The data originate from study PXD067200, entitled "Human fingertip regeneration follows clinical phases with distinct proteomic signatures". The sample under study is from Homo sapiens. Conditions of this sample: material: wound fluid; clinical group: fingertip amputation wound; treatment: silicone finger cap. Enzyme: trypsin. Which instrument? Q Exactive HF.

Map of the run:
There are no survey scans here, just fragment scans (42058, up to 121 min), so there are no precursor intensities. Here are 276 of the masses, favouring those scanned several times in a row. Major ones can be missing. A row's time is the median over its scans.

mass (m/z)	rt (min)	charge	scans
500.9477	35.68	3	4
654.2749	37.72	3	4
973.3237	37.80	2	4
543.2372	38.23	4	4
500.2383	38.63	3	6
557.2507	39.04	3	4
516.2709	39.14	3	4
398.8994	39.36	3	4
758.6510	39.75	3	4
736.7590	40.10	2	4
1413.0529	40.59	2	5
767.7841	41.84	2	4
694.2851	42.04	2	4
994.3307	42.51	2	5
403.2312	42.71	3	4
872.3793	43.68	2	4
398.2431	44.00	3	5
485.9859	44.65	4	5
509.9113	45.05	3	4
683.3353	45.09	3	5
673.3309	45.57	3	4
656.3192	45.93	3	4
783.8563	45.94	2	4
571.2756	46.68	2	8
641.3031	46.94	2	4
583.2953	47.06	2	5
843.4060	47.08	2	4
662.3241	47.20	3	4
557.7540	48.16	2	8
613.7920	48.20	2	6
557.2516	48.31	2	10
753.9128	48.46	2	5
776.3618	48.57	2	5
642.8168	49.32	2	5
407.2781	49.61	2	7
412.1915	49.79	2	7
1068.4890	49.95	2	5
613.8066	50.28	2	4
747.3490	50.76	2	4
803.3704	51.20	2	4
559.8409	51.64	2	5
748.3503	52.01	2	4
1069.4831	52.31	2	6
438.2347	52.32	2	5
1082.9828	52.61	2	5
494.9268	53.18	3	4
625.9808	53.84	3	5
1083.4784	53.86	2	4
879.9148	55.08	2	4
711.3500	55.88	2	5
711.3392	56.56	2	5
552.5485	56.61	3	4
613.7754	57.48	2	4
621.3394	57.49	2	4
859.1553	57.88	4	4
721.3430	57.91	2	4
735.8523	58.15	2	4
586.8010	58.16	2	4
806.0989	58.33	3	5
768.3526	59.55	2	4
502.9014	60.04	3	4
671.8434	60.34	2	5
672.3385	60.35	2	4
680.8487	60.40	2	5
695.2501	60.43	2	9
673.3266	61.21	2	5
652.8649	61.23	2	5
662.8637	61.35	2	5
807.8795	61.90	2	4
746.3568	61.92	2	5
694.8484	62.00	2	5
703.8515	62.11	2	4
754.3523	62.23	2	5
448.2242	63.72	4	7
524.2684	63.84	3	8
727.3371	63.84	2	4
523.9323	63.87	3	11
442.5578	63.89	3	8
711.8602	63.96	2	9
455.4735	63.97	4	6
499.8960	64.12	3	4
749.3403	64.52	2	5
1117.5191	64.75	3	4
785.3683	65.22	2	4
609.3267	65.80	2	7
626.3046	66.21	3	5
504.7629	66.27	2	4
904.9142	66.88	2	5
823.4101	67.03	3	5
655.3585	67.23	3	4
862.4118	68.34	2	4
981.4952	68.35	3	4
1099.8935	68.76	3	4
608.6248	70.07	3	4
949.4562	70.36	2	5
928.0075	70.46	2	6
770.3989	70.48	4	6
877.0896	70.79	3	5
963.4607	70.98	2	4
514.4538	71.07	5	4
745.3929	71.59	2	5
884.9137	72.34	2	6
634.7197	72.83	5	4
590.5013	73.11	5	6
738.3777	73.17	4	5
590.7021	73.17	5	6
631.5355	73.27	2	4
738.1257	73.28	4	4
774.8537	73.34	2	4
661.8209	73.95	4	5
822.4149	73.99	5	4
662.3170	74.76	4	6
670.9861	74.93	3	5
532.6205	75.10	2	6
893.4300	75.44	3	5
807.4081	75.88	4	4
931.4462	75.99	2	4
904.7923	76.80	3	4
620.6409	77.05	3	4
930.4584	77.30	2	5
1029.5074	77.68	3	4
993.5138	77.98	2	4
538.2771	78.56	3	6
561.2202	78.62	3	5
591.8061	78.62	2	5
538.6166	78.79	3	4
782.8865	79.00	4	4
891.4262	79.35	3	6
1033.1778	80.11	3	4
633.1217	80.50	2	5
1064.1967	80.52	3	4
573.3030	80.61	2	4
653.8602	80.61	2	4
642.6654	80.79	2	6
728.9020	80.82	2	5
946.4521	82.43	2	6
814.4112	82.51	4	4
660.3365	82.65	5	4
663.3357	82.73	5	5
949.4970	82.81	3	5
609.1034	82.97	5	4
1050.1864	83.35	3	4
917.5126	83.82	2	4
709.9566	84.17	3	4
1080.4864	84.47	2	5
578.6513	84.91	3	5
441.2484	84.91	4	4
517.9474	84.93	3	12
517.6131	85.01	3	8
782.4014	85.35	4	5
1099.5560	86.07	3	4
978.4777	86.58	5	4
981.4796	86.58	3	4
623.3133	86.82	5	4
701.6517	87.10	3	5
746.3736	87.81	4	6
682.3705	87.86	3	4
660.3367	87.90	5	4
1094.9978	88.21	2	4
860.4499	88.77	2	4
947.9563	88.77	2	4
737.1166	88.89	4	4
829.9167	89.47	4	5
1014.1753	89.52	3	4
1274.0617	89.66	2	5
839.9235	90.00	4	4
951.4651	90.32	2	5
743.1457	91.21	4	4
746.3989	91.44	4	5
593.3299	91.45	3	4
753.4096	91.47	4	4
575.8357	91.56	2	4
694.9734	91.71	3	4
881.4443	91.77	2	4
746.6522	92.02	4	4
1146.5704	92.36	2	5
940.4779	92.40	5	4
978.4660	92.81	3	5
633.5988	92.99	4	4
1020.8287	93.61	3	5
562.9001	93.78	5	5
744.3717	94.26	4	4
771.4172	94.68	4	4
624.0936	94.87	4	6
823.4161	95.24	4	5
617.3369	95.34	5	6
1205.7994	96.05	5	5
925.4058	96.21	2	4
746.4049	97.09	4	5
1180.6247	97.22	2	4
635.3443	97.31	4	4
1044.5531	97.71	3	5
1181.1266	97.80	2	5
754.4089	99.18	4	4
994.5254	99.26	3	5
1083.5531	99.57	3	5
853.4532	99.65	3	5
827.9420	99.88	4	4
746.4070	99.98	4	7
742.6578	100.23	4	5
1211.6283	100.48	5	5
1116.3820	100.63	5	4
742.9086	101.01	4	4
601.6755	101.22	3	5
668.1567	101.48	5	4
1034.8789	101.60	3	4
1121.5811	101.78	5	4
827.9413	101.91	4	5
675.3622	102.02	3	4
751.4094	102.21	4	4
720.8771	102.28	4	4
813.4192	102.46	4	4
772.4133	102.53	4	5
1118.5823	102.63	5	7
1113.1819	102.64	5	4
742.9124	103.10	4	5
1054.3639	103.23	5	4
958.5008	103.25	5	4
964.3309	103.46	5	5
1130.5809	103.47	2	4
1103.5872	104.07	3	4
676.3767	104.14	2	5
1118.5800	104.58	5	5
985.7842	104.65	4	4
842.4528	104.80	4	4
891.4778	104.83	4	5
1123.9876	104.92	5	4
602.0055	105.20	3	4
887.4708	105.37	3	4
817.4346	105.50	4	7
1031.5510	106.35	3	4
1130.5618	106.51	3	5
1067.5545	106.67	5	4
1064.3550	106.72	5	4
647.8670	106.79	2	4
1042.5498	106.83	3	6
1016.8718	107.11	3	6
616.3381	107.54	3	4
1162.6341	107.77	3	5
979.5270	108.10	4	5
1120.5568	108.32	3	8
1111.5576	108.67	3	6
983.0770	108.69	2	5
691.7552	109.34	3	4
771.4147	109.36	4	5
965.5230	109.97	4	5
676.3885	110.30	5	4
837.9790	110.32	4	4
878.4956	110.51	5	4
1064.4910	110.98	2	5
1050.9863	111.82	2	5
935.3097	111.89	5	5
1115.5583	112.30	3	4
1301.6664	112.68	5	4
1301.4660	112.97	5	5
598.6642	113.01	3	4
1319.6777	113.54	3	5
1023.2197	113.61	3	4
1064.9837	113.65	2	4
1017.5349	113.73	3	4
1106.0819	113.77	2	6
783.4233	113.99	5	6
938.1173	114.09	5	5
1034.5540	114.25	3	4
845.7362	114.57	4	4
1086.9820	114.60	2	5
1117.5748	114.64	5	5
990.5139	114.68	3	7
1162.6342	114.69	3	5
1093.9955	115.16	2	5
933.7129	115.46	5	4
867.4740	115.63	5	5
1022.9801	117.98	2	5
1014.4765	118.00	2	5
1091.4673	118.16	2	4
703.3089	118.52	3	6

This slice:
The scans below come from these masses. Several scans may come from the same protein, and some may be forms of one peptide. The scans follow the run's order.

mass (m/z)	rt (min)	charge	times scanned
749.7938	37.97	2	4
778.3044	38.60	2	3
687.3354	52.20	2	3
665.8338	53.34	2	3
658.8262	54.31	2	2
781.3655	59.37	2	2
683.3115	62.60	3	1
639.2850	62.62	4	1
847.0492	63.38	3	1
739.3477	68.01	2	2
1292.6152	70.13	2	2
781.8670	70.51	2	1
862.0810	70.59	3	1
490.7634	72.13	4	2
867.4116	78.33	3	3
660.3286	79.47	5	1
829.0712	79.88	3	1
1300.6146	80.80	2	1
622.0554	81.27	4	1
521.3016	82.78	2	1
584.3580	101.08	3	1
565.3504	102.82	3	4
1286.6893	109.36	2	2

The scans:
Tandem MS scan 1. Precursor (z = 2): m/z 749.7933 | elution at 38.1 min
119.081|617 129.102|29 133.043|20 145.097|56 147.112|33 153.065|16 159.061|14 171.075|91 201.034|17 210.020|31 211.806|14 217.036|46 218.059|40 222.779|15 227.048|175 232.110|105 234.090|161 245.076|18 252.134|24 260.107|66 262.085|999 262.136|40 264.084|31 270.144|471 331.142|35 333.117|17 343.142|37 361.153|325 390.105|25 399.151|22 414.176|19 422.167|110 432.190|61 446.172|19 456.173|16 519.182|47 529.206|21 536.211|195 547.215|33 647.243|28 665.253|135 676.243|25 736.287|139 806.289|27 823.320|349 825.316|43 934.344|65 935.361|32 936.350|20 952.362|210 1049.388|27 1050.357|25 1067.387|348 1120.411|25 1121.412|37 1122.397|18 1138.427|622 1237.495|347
Candidate: TC(cam)VADESAENC(cam)DK 0.99
Protein: Albumin (ALB, P02768)
Matched peaks: 147.112 [y1], 262.136 [y2], 422.167 [y3], 536.211 [y4], 665.253 [y5], 736.287 [y6], 823.320 [y7], 952.362 [y8], 1067.387 [y9], 1138.427 [y10], 1237.495 [y11], 262.085 [b2], 361.153 [b3], 432.190 [b4], 547.215 [b5], 129.102 [y1-H2O], 519.182 [y4-NH3], 647.243 [y5-H2O], 806.289 [y7-NH3], 934.344 [y8-H2O], 1049.388 [y9-H2O], 1050.357 [y9-NH3], 1120.411 [y10-H2O], 343.142 [b3-H2O], 414.176 [b4-H2O], 529.206 [b5-H2O], 234.090 [a2], 232.110 [C(cam)V-CO internal], 245.076 [DE internal], 260.107 [C(cam)V internal], 331.142 [C(cam)VA internal], 390.105 [NC(cam)D internal], 446.172 [C(cam)VAD internal], 133.043 [Imm-C(cam)]

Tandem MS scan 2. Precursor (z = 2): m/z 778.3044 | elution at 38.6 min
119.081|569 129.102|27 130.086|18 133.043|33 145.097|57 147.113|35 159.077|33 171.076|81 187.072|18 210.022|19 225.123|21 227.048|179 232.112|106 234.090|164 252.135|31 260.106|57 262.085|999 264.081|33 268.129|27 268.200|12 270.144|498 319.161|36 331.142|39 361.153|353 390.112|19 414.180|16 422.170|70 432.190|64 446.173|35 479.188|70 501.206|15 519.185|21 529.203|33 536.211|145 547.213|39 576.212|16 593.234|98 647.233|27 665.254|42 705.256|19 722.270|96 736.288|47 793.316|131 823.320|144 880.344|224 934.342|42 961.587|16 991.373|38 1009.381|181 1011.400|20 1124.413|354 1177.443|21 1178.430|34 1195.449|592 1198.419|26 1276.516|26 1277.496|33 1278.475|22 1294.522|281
Candidate: TC(cam)VADE(cam)SAENC(cam)DK 0.30; alternatively TC(cam)VADESAENC(cam)D(cam)K 0.30; alternatively TC(cam)VADESAE(cam)NC(cam)DK 0.10; alternatively something else 0.30
Too few site-determining ions to place the modification firmly.
Protein: Albumin (ALB, P02768), if the peptide is right
Matched peaks for the first candidate: 147.113 [y1], 422.170 [y3], 536.211 [y4], 665.254 [y5], 736.288 [y6], 823.320 [y7], 1009.381 [y8], 1124.413 [y9], 1195.449 [y10], 1294.522 [y11], 262.085 [b2], 361.153 [b3], 432.190 [b4], 547.213 [b5], 129.102 [y1-H2O], 130.086 [y1-NH3], 519.185 [y4-NH3], 991.373 [y8-H2O], 1177.443 [y10-H2O], 1178.430 [y10-NH3], 1276.516 [y11-H2O], 1277.496 [y11-NH3], 414.180 [b4-H2O], 529.203 [b5-H2O], 234.090 [a2], 159.077 [SA internal], 187.072 [AD internal], 232.112 [C(cam)V-CO internal], 260.106 [C(cam)V internal], 331.142 [C(cam)VA internal], 446.173 [C(cam)VAD internal], 133.043 [Imm-C(cam)]

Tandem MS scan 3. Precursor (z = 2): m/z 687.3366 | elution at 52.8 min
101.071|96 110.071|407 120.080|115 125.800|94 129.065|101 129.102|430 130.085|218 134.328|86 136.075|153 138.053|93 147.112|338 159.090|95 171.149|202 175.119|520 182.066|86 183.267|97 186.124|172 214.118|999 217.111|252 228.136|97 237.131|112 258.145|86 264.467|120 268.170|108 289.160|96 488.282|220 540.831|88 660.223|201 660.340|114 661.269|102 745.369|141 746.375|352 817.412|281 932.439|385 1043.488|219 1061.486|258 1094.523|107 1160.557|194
Candidate: VNVEDAGGE(cam)TLGR 0.60; alternatively something else 0.40
Protein: Hemoglobin subunit gamma-2 (HBG2, P69892) (or a close relative), if the peptide is right
Matched peaks: 175.119 [y1], 746.375 [y7], 817.412 [y8], 932.439 [y9], 1061.486 [y10], 1160.557 [y11], 214.118 [b2], 1043.488 [y10-H2O], 186.124 [a2], 101.071 [AG-CO internal], 129.065 [AG internal]

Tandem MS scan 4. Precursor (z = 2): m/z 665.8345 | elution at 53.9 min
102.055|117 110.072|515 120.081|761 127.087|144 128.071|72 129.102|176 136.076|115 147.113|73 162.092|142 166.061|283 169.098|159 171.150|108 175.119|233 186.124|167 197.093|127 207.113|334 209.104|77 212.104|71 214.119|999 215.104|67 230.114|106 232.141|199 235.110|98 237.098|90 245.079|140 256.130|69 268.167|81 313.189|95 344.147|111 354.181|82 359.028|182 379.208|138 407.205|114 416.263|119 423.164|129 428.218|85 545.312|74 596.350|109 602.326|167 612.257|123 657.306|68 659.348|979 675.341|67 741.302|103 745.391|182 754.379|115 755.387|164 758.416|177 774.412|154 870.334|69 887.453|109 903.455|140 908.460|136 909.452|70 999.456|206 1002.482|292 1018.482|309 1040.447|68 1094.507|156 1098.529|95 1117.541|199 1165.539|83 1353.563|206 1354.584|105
Candidate: VNVEDAGGE(me)TLGR 0.30; alternatively VNVDEAGGE(me)TLGR 0.05; alternatively something else 0.65
Two adjacent residues could be the other way round.
Protein: Hemoglobin subunit gamma-2 (HBG2, P69892) (or a close relative), if the peptide is right
Matched peaks for the first candidate: 175.119 [y1], 232.141 [y2], 774.412 [y8], 1018.482 [y10], 1117.541 [y11], 214.119 [b2], 313.189 [b3], 197.093 [b2-NH3], 186.124 [a2], 344.147 [VED internal], 102.055 [Imm-E]

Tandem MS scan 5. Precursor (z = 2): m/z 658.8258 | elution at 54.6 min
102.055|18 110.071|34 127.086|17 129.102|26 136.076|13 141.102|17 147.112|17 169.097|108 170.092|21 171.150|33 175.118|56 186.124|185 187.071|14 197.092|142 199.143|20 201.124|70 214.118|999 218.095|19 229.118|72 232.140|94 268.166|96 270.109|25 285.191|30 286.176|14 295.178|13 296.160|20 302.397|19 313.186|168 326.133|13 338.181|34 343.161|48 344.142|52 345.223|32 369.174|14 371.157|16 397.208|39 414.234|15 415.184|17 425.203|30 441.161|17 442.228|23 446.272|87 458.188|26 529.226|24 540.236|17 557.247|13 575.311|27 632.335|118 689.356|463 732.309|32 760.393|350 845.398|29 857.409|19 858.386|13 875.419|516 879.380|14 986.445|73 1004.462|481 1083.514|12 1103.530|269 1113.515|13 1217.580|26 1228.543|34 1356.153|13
Candidate: VNVEDAGGETLGR 0.99
Protein: Hemoglobin subunit gamma-2 (HBG2, P69892) (or a close relative)
Matched peaks: 175.118 [y1], 232.140 [y2], 345.223 [y3], 446.272 [y4], 575.311 [y5], 632.335 [y6], 689.356 [y7], 760.393 [y8], 875.419 [y9], 1004.462 [y10], 1103.530 [y11], 1217.580 [y12], 214.118 [b2], 313.186 [b3], 442.228 [b4], 857.409 [y9-H2O], 858.386 [y9-NH3], 986.445 [y10-H2O], 197.092 [b2-NH3], 295.178 [b3-H2O], 296.160 [b3-NH3], 425.203 [b4-NH3], 186.124 [a2], 285.191 [a3], 414.234 [a4], 187.071 [DA internal], 201.124 [VE-CO internal], 229.118 [VE internal], 326.133 [VED-H2O internal], 343.161 [NVE internal], 344.142 [VED internal], 415.184 [VEDA internal], 458.188 [NVED internal], 102.055 [Imm-E]

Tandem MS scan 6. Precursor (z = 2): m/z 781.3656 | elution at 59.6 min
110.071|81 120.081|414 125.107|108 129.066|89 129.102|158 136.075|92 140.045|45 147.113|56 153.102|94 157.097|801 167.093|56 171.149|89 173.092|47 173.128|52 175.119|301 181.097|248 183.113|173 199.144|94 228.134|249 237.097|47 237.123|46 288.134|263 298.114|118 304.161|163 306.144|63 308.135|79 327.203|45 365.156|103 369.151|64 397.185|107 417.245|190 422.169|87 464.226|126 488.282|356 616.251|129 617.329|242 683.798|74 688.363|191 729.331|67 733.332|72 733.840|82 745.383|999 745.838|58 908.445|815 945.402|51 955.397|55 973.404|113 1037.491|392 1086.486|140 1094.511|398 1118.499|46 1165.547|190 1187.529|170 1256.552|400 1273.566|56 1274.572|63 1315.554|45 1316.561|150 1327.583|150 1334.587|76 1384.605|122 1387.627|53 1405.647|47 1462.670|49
Candidate: unassigned

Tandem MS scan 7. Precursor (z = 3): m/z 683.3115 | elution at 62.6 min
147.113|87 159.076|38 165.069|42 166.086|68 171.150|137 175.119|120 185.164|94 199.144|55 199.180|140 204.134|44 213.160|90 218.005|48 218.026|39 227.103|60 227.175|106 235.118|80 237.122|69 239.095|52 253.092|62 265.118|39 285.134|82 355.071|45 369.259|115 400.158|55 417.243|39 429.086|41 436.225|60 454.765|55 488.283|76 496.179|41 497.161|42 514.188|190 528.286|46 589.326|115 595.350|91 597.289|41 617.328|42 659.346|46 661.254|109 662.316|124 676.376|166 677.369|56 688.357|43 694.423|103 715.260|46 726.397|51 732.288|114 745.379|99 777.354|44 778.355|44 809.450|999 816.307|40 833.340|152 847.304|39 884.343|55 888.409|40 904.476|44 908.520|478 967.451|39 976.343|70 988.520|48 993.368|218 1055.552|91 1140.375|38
Candidate: LVRPEVDVM(ox)C(cam)TAFHDNE 0.99
Protein: Albumin (ALB, P02768)
Matched peaks: 514.188 [y4], 661.254 [y5], 732.288 [y6], 833.340 [y7], 993.368 [y8], 213.160 [b2], 369.259 [b3], 595.350 [b5], 694.423 [b6], 809.450 [b7], 908.520 [b8], 454.765 [b8^2], 1055.552 [b9], 528.286 [b9^2], 496.179 [y4-H2O], 497.161 [y4-NH3], 715.260 [y6-NH3], 816.307 [y7-NH3], 976.343 [y8-NH3], 185.164 [a2], 227.103 [PE internal], 253.092 [HD internal], 285.134 [FH internal], 400.158 [FHD internal]

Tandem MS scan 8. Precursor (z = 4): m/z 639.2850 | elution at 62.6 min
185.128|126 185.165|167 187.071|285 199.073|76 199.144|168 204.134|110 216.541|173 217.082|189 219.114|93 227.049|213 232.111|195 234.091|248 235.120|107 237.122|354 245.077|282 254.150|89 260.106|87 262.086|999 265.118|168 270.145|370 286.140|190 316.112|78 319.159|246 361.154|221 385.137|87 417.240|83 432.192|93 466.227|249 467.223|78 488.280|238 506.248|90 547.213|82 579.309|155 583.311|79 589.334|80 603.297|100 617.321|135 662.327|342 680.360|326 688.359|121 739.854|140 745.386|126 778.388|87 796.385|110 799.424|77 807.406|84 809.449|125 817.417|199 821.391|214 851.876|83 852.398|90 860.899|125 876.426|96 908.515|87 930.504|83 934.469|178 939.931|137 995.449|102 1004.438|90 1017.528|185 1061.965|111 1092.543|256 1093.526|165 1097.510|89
Candidate: TC(cam)VADESAENC(cam)DK(cam)SLHTLFGDK 0.45; alternatively TC(cam)VADESAENC(cam)D(cam)KSLHTLFGDK 0.25; alternatively TC(cam)VADESAE(cam)NC(cam)DKSLHTLFGDK 0.05; alternatively something else 0.25
Too few site-determining ions to place the modification firmly.
Protein: Albumin (ALB, P02768), if the peptide is right
Matched peaks for the first candidate: 319.159 [y3], 466.227 [y4], 579.309 [y5], 680.360 [y6], 817.417 [y7], 930.504 [y8], 1017.528 [y9], 796.385 [y13^2], 860.899 [y14^2], 939.931 [y16^2], 1004.438 [y17^2], 1061.965 [y18^2], 262.086 [b2], 361.154 [b3], 432.192 [b4], 547.213 [b5], 799.424 [y7-H2O], 852.398 [y14-NH3^2], 995.449 [y17-H2O^2], 234.091 [a2], 286.140 [VAD internal], 316.112 [ADE internal]

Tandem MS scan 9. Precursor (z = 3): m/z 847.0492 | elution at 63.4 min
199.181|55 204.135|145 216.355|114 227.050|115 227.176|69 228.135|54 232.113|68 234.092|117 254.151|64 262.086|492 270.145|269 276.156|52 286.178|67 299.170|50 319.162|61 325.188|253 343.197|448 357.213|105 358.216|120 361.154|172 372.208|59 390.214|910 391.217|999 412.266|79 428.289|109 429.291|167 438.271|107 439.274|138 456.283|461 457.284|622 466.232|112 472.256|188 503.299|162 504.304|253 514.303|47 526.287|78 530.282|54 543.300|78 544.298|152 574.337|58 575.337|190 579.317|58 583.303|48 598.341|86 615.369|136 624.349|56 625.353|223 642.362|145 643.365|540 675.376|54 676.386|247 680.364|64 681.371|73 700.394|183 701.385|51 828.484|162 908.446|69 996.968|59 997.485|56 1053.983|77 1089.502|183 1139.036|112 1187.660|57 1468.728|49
Candidate: TC(cam)VADESAENC(cam)DK(me3)SLHTLFGDK 0.35; alternatively something else 0.65
Protein: Albumin (ALB, P02768), if the peptide is right
Matched peaks: 319.162 [y3], 466.232 [y4], 579.317 [y5], 680.364 [y6], 996.968 [y17^2], 262.086 [b2], 361.154 [b3], 234.092 [a2]

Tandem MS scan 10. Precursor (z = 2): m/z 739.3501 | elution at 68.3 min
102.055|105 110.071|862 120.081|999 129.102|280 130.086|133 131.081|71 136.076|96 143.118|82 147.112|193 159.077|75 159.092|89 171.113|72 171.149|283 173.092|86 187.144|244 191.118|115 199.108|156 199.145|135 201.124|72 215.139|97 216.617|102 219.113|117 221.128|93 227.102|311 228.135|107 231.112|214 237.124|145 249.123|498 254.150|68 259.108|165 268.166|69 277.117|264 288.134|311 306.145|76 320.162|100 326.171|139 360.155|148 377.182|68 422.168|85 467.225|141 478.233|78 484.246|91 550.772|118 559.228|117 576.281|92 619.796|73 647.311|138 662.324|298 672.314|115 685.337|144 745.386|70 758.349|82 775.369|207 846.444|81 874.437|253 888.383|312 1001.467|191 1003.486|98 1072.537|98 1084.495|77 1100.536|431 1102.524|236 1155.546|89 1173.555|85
Candidate: EFTPEVQAS(fo)WQK 0.85; alternatively something else 0.15
Protein: Hemoglobin subunit gamma-2 (HBG2, P69892) (or a close relative)
Matched peaks: 147.112 [y1], 576.281 [y4], 647.311 [y5], 775.369 [y6], 874.437 [y7], 1003.486 [y8], 1100.536 [y9], 550.772 [y9^2], 277.117 [b2], 129.102 [y1-H2O], 130.086 [y1-NH3], 758.349 [y6-NH3], 259.108 [b2-H2O], 360.155 [b3-H2O], 102.055 [a1], 249.123 [a2], 326.171 [PEV internal], 120.081 [Imm-F], 159.092 [Imm-W]

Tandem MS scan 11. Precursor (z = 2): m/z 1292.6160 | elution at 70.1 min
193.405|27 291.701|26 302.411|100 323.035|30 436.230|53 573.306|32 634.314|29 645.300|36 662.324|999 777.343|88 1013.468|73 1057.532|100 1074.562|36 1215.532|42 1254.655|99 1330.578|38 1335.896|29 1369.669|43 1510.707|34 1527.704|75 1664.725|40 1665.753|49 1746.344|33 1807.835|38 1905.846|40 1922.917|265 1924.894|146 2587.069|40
Candidate: none found

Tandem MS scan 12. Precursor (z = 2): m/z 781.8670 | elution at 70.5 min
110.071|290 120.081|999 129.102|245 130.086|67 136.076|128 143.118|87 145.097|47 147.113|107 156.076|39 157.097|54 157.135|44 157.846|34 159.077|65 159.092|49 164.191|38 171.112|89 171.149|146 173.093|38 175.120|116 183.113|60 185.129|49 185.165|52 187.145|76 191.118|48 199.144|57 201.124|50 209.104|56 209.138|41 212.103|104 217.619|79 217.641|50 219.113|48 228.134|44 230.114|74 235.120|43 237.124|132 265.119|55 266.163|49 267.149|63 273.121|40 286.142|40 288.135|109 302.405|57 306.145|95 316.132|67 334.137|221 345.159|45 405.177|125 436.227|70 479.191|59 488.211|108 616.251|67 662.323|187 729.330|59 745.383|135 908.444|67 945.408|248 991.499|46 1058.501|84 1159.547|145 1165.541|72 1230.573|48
Candidate: GTFAQLSELHC(cam)D(cam)K 0.70; alternatively GTFAQLSELH(cam)C(cam)DK 0.05; alternatively something else 0.25
Too few site-determining ions to place the modification firmly.
Protein: Hemoglobin subunit gamma-2 (HBG2, P69892) (or a close relative), if the peptide is right
Matched peaks for the first candidate: 147.113 [y1], 479.191 [y3], 616.251 [y4], 729.330 [y5], 945.408 [y7], 1058.501 [y8], 159.077 [b2], 306.145 [b3], 129.102 [y1-H2O], 130.086 [y1-NH3], 288.135 [b3-H2O], 488.211 [b5-NH3], 110.071 [Imm-H], 120.081 [Imm-F]

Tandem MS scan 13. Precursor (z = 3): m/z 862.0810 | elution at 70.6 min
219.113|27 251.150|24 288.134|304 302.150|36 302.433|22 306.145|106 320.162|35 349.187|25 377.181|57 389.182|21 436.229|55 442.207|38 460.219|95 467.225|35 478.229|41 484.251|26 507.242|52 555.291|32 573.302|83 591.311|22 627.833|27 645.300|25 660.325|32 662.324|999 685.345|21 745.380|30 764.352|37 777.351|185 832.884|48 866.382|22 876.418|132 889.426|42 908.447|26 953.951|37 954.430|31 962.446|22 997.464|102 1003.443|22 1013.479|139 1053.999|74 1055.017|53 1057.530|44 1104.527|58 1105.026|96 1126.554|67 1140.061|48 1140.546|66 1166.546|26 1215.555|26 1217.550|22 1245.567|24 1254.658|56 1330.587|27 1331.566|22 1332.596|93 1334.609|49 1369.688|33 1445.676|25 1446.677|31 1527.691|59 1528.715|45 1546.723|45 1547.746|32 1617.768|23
Candidate: (ac)-GAFASLSELHC(cam)DKLHVDPENFR 0.35; alternatively something else 0.65
Protein: Hemoglobin fetal subunit beta (P02081, Bos taurus) (or a close relative), a common contaminant, if the peptide is right
Matched peaks: 436.229 [y3], 662.324 [y5], 777.351 [y6], 876.418 [y7], 1013.479 [y8], 507.242 [y8^2], 1126.554 [y9], 1254.658 [y10], 627.833 [y10^2], 1369.688 [y11], 685.345 [y11^2], 1055.017 [y17^2], 389.182 [b4], 1215.555 [b11], 1330.587 [b12], 645.300 [y5-NH3], 219.113 [AF internal], 251.150 [LH internal], 288.134 [FAS-H2O internal], 306.145 [FAS internal], 377.181 [AFAS internal], 467.225 [SELH internal]

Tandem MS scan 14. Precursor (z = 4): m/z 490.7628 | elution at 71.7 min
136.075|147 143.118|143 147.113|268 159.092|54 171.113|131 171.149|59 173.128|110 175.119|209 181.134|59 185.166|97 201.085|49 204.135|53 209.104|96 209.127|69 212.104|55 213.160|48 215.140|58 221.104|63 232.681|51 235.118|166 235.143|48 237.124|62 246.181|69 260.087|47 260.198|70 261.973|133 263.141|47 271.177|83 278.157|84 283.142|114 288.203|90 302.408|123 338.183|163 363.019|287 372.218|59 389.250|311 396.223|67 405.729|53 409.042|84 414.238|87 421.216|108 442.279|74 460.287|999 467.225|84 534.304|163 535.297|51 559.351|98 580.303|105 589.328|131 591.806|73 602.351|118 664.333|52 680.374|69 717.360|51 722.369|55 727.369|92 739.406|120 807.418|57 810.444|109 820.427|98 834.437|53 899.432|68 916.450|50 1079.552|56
Candidate: SLHT(fo)LFGDKLC(cam)TVATLR 0.50; alternatively (fo)-SLHTLFGDKLC(cam)TVATLR 0.15; alternatively SLHTLFGDK(fo)LC(cam)TVATLR 0.10; alternatively S(fo)LHTLFGDKLC(cam)TVATLR 0.10; alternatively something else 0.15
Too few site-determining ions to place the modification firmly.
Protein: Albumin (ALB, P02768)
Matched peaks for the first candidate: 175.119 [y1], 288.203 [y2], 389.250 [y3], 460.287 [y4], 559.351 [y5], 820.427 [y7], 338.183 [b3], 467.225 [b4], 580.303 [b5], 727.369 [b6], 899.432 [b8], 271.177 [y2-NH3], 372.218 [y3-NH3], 442.279 [y4-H2O], 173.128 [a2], 414.238 [GDKL internal]

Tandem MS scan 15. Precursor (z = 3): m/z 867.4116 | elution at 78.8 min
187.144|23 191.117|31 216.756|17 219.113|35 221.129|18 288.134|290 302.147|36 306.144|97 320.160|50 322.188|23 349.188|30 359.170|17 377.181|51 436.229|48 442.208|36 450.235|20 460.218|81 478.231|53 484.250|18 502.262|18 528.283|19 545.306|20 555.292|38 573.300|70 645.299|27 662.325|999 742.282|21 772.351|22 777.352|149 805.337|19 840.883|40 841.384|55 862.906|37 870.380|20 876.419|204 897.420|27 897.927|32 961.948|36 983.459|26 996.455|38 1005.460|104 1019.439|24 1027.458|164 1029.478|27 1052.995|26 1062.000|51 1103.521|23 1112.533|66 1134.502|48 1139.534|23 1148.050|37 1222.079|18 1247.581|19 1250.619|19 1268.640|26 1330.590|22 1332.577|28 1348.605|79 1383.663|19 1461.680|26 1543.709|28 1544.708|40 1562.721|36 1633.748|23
Candidate: GAFASLSELHC(cam)DK(cm)LHVDPENFR 0.35; alternatively something else 0.65
Protein: Hemoglobin fetal subunit beta (P02081, Bos taurus) (or a close relative), a common contaminant, if the peptide is right
Matched peaks: 322.188 [y2], 436.229 [y3], 662.325 [y5], 777.352 [y6], 876.419 [y7], 862.906 [b15^2], 645.299 [y5-NH3], 996.455 [y8-NH3], 191.117 [AF-CO internal], 219.113 [AF internal], 288.134 [FAS-H2O internal], 306.144 [FAS internal], 377.181 [AFAS internal]

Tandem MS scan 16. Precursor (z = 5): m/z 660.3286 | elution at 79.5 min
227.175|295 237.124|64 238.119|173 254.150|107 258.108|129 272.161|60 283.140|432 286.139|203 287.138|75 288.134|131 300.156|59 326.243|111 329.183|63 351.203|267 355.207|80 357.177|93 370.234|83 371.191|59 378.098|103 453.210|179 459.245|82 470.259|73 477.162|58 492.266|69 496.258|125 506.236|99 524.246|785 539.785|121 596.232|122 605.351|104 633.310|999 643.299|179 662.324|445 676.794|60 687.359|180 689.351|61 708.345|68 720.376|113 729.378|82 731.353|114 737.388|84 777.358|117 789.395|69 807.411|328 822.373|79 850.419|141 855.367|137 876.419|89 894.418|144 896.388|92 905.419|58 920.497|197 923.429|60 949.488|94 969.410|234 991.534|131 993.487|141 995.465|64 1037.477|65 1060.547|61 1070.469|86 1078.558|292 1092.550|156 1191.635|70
Candidate: QLDDLK(carb)GAFASLSELHC(cam)DKLHVDPENFR 0.20; alternatively QLDDLKGAFASLSELHC(cam)DK(carb)LHVDPENFR 0.05; alternatively something else 0.75
Too few site-determining ions to place the modification firmly.
Protein: Hemoglobin fetal subunit beta (P02081, Bos taurus) (or a close relative), a common contaminant, if the peptide is right
Matched peaks for the first candidate: 283.140 [y4^2], 662.324 [y5], 777.358 [y6], 876.419 [y7], 357.177 [b3], 995.465 [y8-H2O], 807.411 [b15-H2O^2], 329.183 [a3]

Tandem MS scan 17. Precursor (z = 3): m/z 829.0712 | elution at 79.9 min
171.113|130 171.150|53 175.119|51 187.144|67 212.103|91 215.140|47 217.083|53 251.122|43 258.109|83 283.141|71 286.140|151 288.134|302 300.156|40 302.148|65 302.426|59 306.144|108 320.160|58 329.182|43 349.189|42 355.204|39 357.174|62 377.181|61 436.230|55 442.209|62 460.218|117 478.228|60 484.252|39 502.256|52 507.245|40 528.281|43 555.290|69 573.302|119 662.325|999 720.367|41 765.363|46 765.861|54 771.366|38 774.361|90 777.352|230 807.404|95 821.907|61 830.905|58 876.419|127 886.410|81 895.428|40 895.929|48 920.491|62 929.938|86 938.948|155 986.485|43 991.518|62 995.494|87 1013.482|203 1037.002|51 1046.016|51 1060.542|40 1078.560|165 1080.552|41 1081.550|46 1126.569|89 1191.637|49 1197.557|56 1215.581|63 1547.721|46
Candidate: AFASLSELHC(cam)DKLHVDPENFR 0.95
Protein: Hemoglobin fetal subunit beta (P02081, Bos taurus) (or a close relative), a common contaminant
Matched peaks: 175.119 [y1], 436.230 [y3], 283.141 [y4^2], 662.325 [y5], 777.352 [y6], 876.419 [y7], 1013.482 [y8], 507.245 [y8^2], 1126.569 [y9], 765.363 [y12^2], 377.181 [b4], 1046.016 [y17-H2O^2], 349.189 [a4], 288.134 [FAS-H2O internal], 306.144 [FAS internal], 765.861 [y12^2 13C]

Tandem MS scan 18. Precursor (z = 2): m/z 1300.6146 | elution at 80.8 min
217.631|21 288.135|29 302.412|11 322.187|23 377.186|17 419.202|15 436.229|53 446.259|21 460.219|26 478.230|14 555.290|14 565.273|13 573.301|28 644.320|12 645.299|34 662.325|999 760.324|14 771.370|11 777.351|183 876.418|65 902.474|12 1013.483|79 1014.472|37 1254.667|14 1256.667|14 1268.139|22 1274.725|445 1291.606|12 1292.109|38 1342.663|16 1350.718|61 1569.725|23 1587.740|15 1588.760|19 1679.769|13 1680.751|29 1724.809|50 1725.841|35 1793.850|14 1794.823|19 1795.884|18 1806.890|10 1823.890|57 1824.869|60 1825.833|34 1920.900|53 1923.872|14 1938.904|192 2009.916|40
Candidate: unassigned

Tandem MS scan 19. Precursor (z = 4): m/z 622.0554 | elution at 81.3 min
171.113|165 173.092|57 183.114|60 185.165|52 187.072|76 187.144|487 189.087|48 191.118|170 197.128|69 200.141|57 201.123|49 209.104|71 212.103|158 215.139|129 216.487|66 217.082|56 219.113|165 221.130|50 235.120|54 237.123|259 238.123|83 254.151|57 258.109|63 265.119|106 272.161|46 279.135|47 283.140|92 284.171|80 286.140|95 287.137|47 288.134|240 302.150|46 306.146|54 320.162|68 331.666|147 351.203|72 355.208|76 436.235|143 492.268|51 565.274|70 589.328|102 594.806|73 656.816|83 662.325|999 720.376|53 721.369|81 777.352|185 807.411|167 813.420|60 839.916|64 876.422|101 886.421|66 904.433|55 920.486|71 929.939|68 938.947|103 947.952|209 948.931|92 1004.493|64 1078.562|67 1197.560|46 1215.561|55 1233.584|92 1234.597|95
The same neutral mass as scan 17, at another charge. Shared peaks include that scan's y3, y4^2, y5, y6 and y7.
Candidate: AFASLSELHC(cam)DKLHVDPENFR 0.90
Protein: Hemoglobin fetal subunit beta (P02081, Bos taurus) (or a close relative), a common contaminant
Matched peaks: 436.235 [y3], 565.274 [y4], 283.140 [y4^2], 662.325 [y5], 331.666 [y5^2], 777.352 [y6], 876.422 [y7], 219.113 [b2], 191.118 [a2], 254.151 [ASL-H2O internal], 272.161 [ASL internal], 288.134 [FAS-H2O internal], 306.146 [FAS internal]

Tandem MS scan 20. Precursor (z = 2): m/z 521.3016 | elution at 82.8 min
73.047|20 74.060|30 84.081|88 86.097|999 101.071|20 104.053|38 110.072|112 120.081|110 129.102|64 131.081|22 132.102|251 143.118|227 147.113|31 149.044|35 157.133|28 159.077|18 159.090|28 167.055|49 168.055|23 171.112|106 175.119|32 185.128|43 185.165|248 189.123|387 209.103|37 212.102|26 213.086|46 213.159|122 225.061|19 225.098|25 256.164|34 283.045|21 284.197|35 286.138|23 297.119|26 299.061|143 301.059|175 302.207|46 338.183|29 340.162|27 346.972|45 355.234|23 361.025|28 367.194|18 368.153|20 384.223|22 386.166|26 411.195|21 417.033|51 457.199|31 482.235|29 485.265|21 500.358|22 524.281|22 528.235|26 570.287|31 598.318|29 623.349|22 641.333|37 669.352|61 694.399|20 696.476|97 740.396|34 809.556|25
Candidate: LVAAS(fo)QAALGL 0.85; alternatively something else 0.15
Protein: Albumin (ALB, P02768)
Matched peaks: 132.102 [y1], 189.123 [y2], 302.207 [y3], 213.159 [b2], 284.197 [b3], 355.234 [b4], 598.318 [b6], 669.352 [b7], 740.396 [b8], 171.112 [y2-H2O], 185.165 [a2], 157.133 [AL-CO internal], 185.128 [AL internal], 256.164 [AAL internal], 384.223 [QAAL internal], 386.166 [AAS(fo)Q internal], 86.097 [Imm-L/I], 101.071 [Imm-Q]

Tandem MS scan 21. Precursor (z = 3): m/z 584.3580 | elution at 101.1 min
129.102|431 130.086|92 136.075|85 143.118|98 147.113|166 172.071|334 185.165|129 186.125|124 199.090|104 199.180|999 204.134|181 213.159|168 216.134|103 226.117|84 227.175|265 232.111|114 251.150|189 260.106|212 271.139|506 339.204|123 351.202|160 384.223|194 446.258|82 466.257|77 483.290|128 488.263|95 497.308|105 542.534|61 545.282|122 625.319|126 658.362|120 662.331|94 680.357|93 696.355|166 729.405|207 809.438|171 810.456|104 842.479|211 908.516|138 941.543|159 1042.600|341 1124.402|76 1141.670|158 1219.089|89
Candidate: LLGNVLVTVLAIH(cam)FGK 0.75; alternatively something else 0.25
Protein: Hemoglobin subunit gamma-2 (HBG2, P69892) (or a close relative), if the peptide is right
Matched peaks: 147.113 [y1], 204.134 [y2], 351.202 [y3], 545.282 [y4], 658.362 [y5], 729.405 [y6], 842.479 [y7], 941.543 [y8], 1042.600 [y9], 1141.670 [y10], 227.175 [b2], 497.308 [b5], 129.102 [y1-H2O], 130.086 [y1-NH3], 186.125 [y2-H2O], 199.180 [a2], 172.071 [GN internal], 185.165 [VL-CO internal], 213.159 [VL internal], 271.139 [GNV internal], 384.223 [LGNV internal]

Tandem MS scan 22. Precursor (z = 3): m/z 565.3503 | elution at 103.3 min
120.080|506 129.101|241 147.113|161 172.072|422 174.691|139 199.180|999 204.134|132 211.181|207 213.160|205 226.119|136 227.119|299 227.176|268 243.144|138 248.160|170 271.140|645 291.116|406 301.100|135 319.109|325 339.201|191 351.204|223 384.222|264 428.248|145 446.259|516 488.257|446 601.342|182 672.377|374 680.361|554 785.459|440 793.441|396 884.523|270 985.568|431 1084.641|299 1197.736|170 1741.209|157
Candidate: LLGNVLVTVLAIHFGK 0.99
Protein: Hemoglobin subunit gamma-2 (HBG2, P69892) (or a close relative)
Matched peaks: 147.113 [y1], 204.134 [y2], 351.204 [y3], 488.257 [y4], 601.342 [y5], 672.377 [y6], 785.459 [y7], 884.523 [y8], 985.568 [y9], 1084.641 [y10], 1197.736 [y11], 227.176 [b2], 129.101 [y1-H2O], 199.180 [a2], 172.072 [GN internal], 213.160 [VL internal], 271.140 [GNV internal], 384.222 [LGNV internal], 120.080 [Imm-F]

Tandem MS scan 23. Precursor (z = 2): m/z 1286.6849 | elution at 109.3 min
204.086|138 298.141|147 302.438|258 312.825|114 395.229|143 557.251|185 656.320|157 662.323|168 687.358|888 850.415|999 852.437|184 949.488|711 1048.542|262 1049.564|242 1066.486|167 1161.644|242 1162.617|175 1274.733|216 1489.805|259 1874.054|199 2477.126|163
Candidate: VNVEDAGGETLGRLLVVYPWTQR 0.90
Protein: Hemoglobin subunit gamma-2 (HBG2, P69892) (or a close relative)
Matched peaks: 687.358 [y5], 850.415 [y6], 949.488 [y7], 1048.542 [y8], 1161.644 [y9], 1274.733 [y10], 557.251 [b5]

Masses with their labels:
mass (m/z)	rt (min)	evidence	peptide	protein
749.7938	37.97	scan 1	TC(cam)VADESAENC(cam)DK	ALB
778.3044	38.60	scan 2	TC(cam)VADE(cam)SAENC(cam)DK (only a guess)	ALB, if the peptide is right
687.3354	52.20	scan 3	VNVEDAGGE(cam)TLGR (uncertain)	HBG2 (or a close relative), if the peptide is right
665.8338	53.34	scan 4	VNVEDAGGE(me)TLGR (only a guess)	HBG2 (or a close relative), if the peptide is right
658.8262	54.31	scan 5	VNVEDAGGETLGR	HBG2 (or a close relative)
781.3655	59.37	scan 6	unlabelled	-
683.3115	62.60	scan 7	LVRPEVDVM(ox)C(cam)TAFHDNE	ALB
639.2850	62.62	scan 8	TC(cam)VADESAENC(cam)DK(cam)SLHTLFGDK (only a guess)	ALB, if the peptide is right
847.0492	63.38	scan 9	TC(cam)VADESAENC(cam)DK(me3)SLHTLFGDK (only a guess)	ALB, if the peptide is right
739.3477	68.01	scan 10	EFTPEVQAS(fo)WQK	HBG2 (or a close relative)
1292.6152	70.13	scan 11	unlabelled	-
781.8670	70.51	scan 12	GTFAQLSELHC(cam)D(cam)K (uncertain)	HBG2 (or a close relative), if the peptide is right
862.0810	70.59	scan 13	(ac)-GAFASLSELHC(cam)DKLHVDPENFR (only a guess)	Hemoglobin fetal subunit beta (P02081) of Bos taurus (or a close relative), a contaminant, if the peptide is right
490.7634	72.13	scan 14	SLHT(fo)LFGDKLC(cam)TVATLR (site uncertain)	ALB
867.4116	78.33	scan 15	GAFASLSELHC(cam)DK(cm)LHVDPENFR (only a guess)	Hemoglobin fetal subunit beta (P02081) of Bos taurus (or a close relative), a contaminant, if the peptide is right
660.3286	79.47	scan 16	QLDDLK(carb)GAFASLSELHC(cam)DKLHVDPENFR (only a guess)	Hemoglobin fetal subunit beta (P02081) of Bos taurus (or a close relative), a contaminant, if the peptide is right
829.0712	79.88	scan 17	AFASLSELHC(cam)DKLHVDPENFR	Hemoglobin fetal subunit beta (P02081) of Bos taurus (or a close relative), a contaminant
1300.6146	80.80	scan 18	unlabelled	-
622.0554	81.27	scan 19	AFASLSELHC(cam)DKLHVDPENFR	Hemoglobin fetal subunit beta (P02081) of Bos taurus (or a close relative), a contaminant
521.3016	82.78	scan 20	LVAAS(fo)QAALGL	ALB
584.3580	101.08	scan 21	LLGNVLVTVLAIH(cam)FGK (uncertain)	HBG2 (or a close relative), if the peptide is right
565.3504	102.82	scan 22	LLGNVLVTVLAIHFGK	HBG2 (or a close relative)
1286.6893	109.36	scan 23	VNVEDAGGETLGRLLVVYPWTQR	HBG2 (or a close relative)

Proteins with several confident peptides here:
- Scans 1, 7, 14 and 20: 4 peptides of Albumin (ALB, P02768). These scans cover residues 76-105, 139-155 and 599-609 of its 609 residues. Scans 2, 8 and 9 may belong here too.
- Scans 5, 10, 22 and 23: 4 peptides of Hemoglobin subunit gamma-2 (HBG2, P69892). These scans cover residues 19-41 and 106-133 of its 147 residues. Each could also come from a close relative. Scans 3, 4, 12 and 21 may belong here too.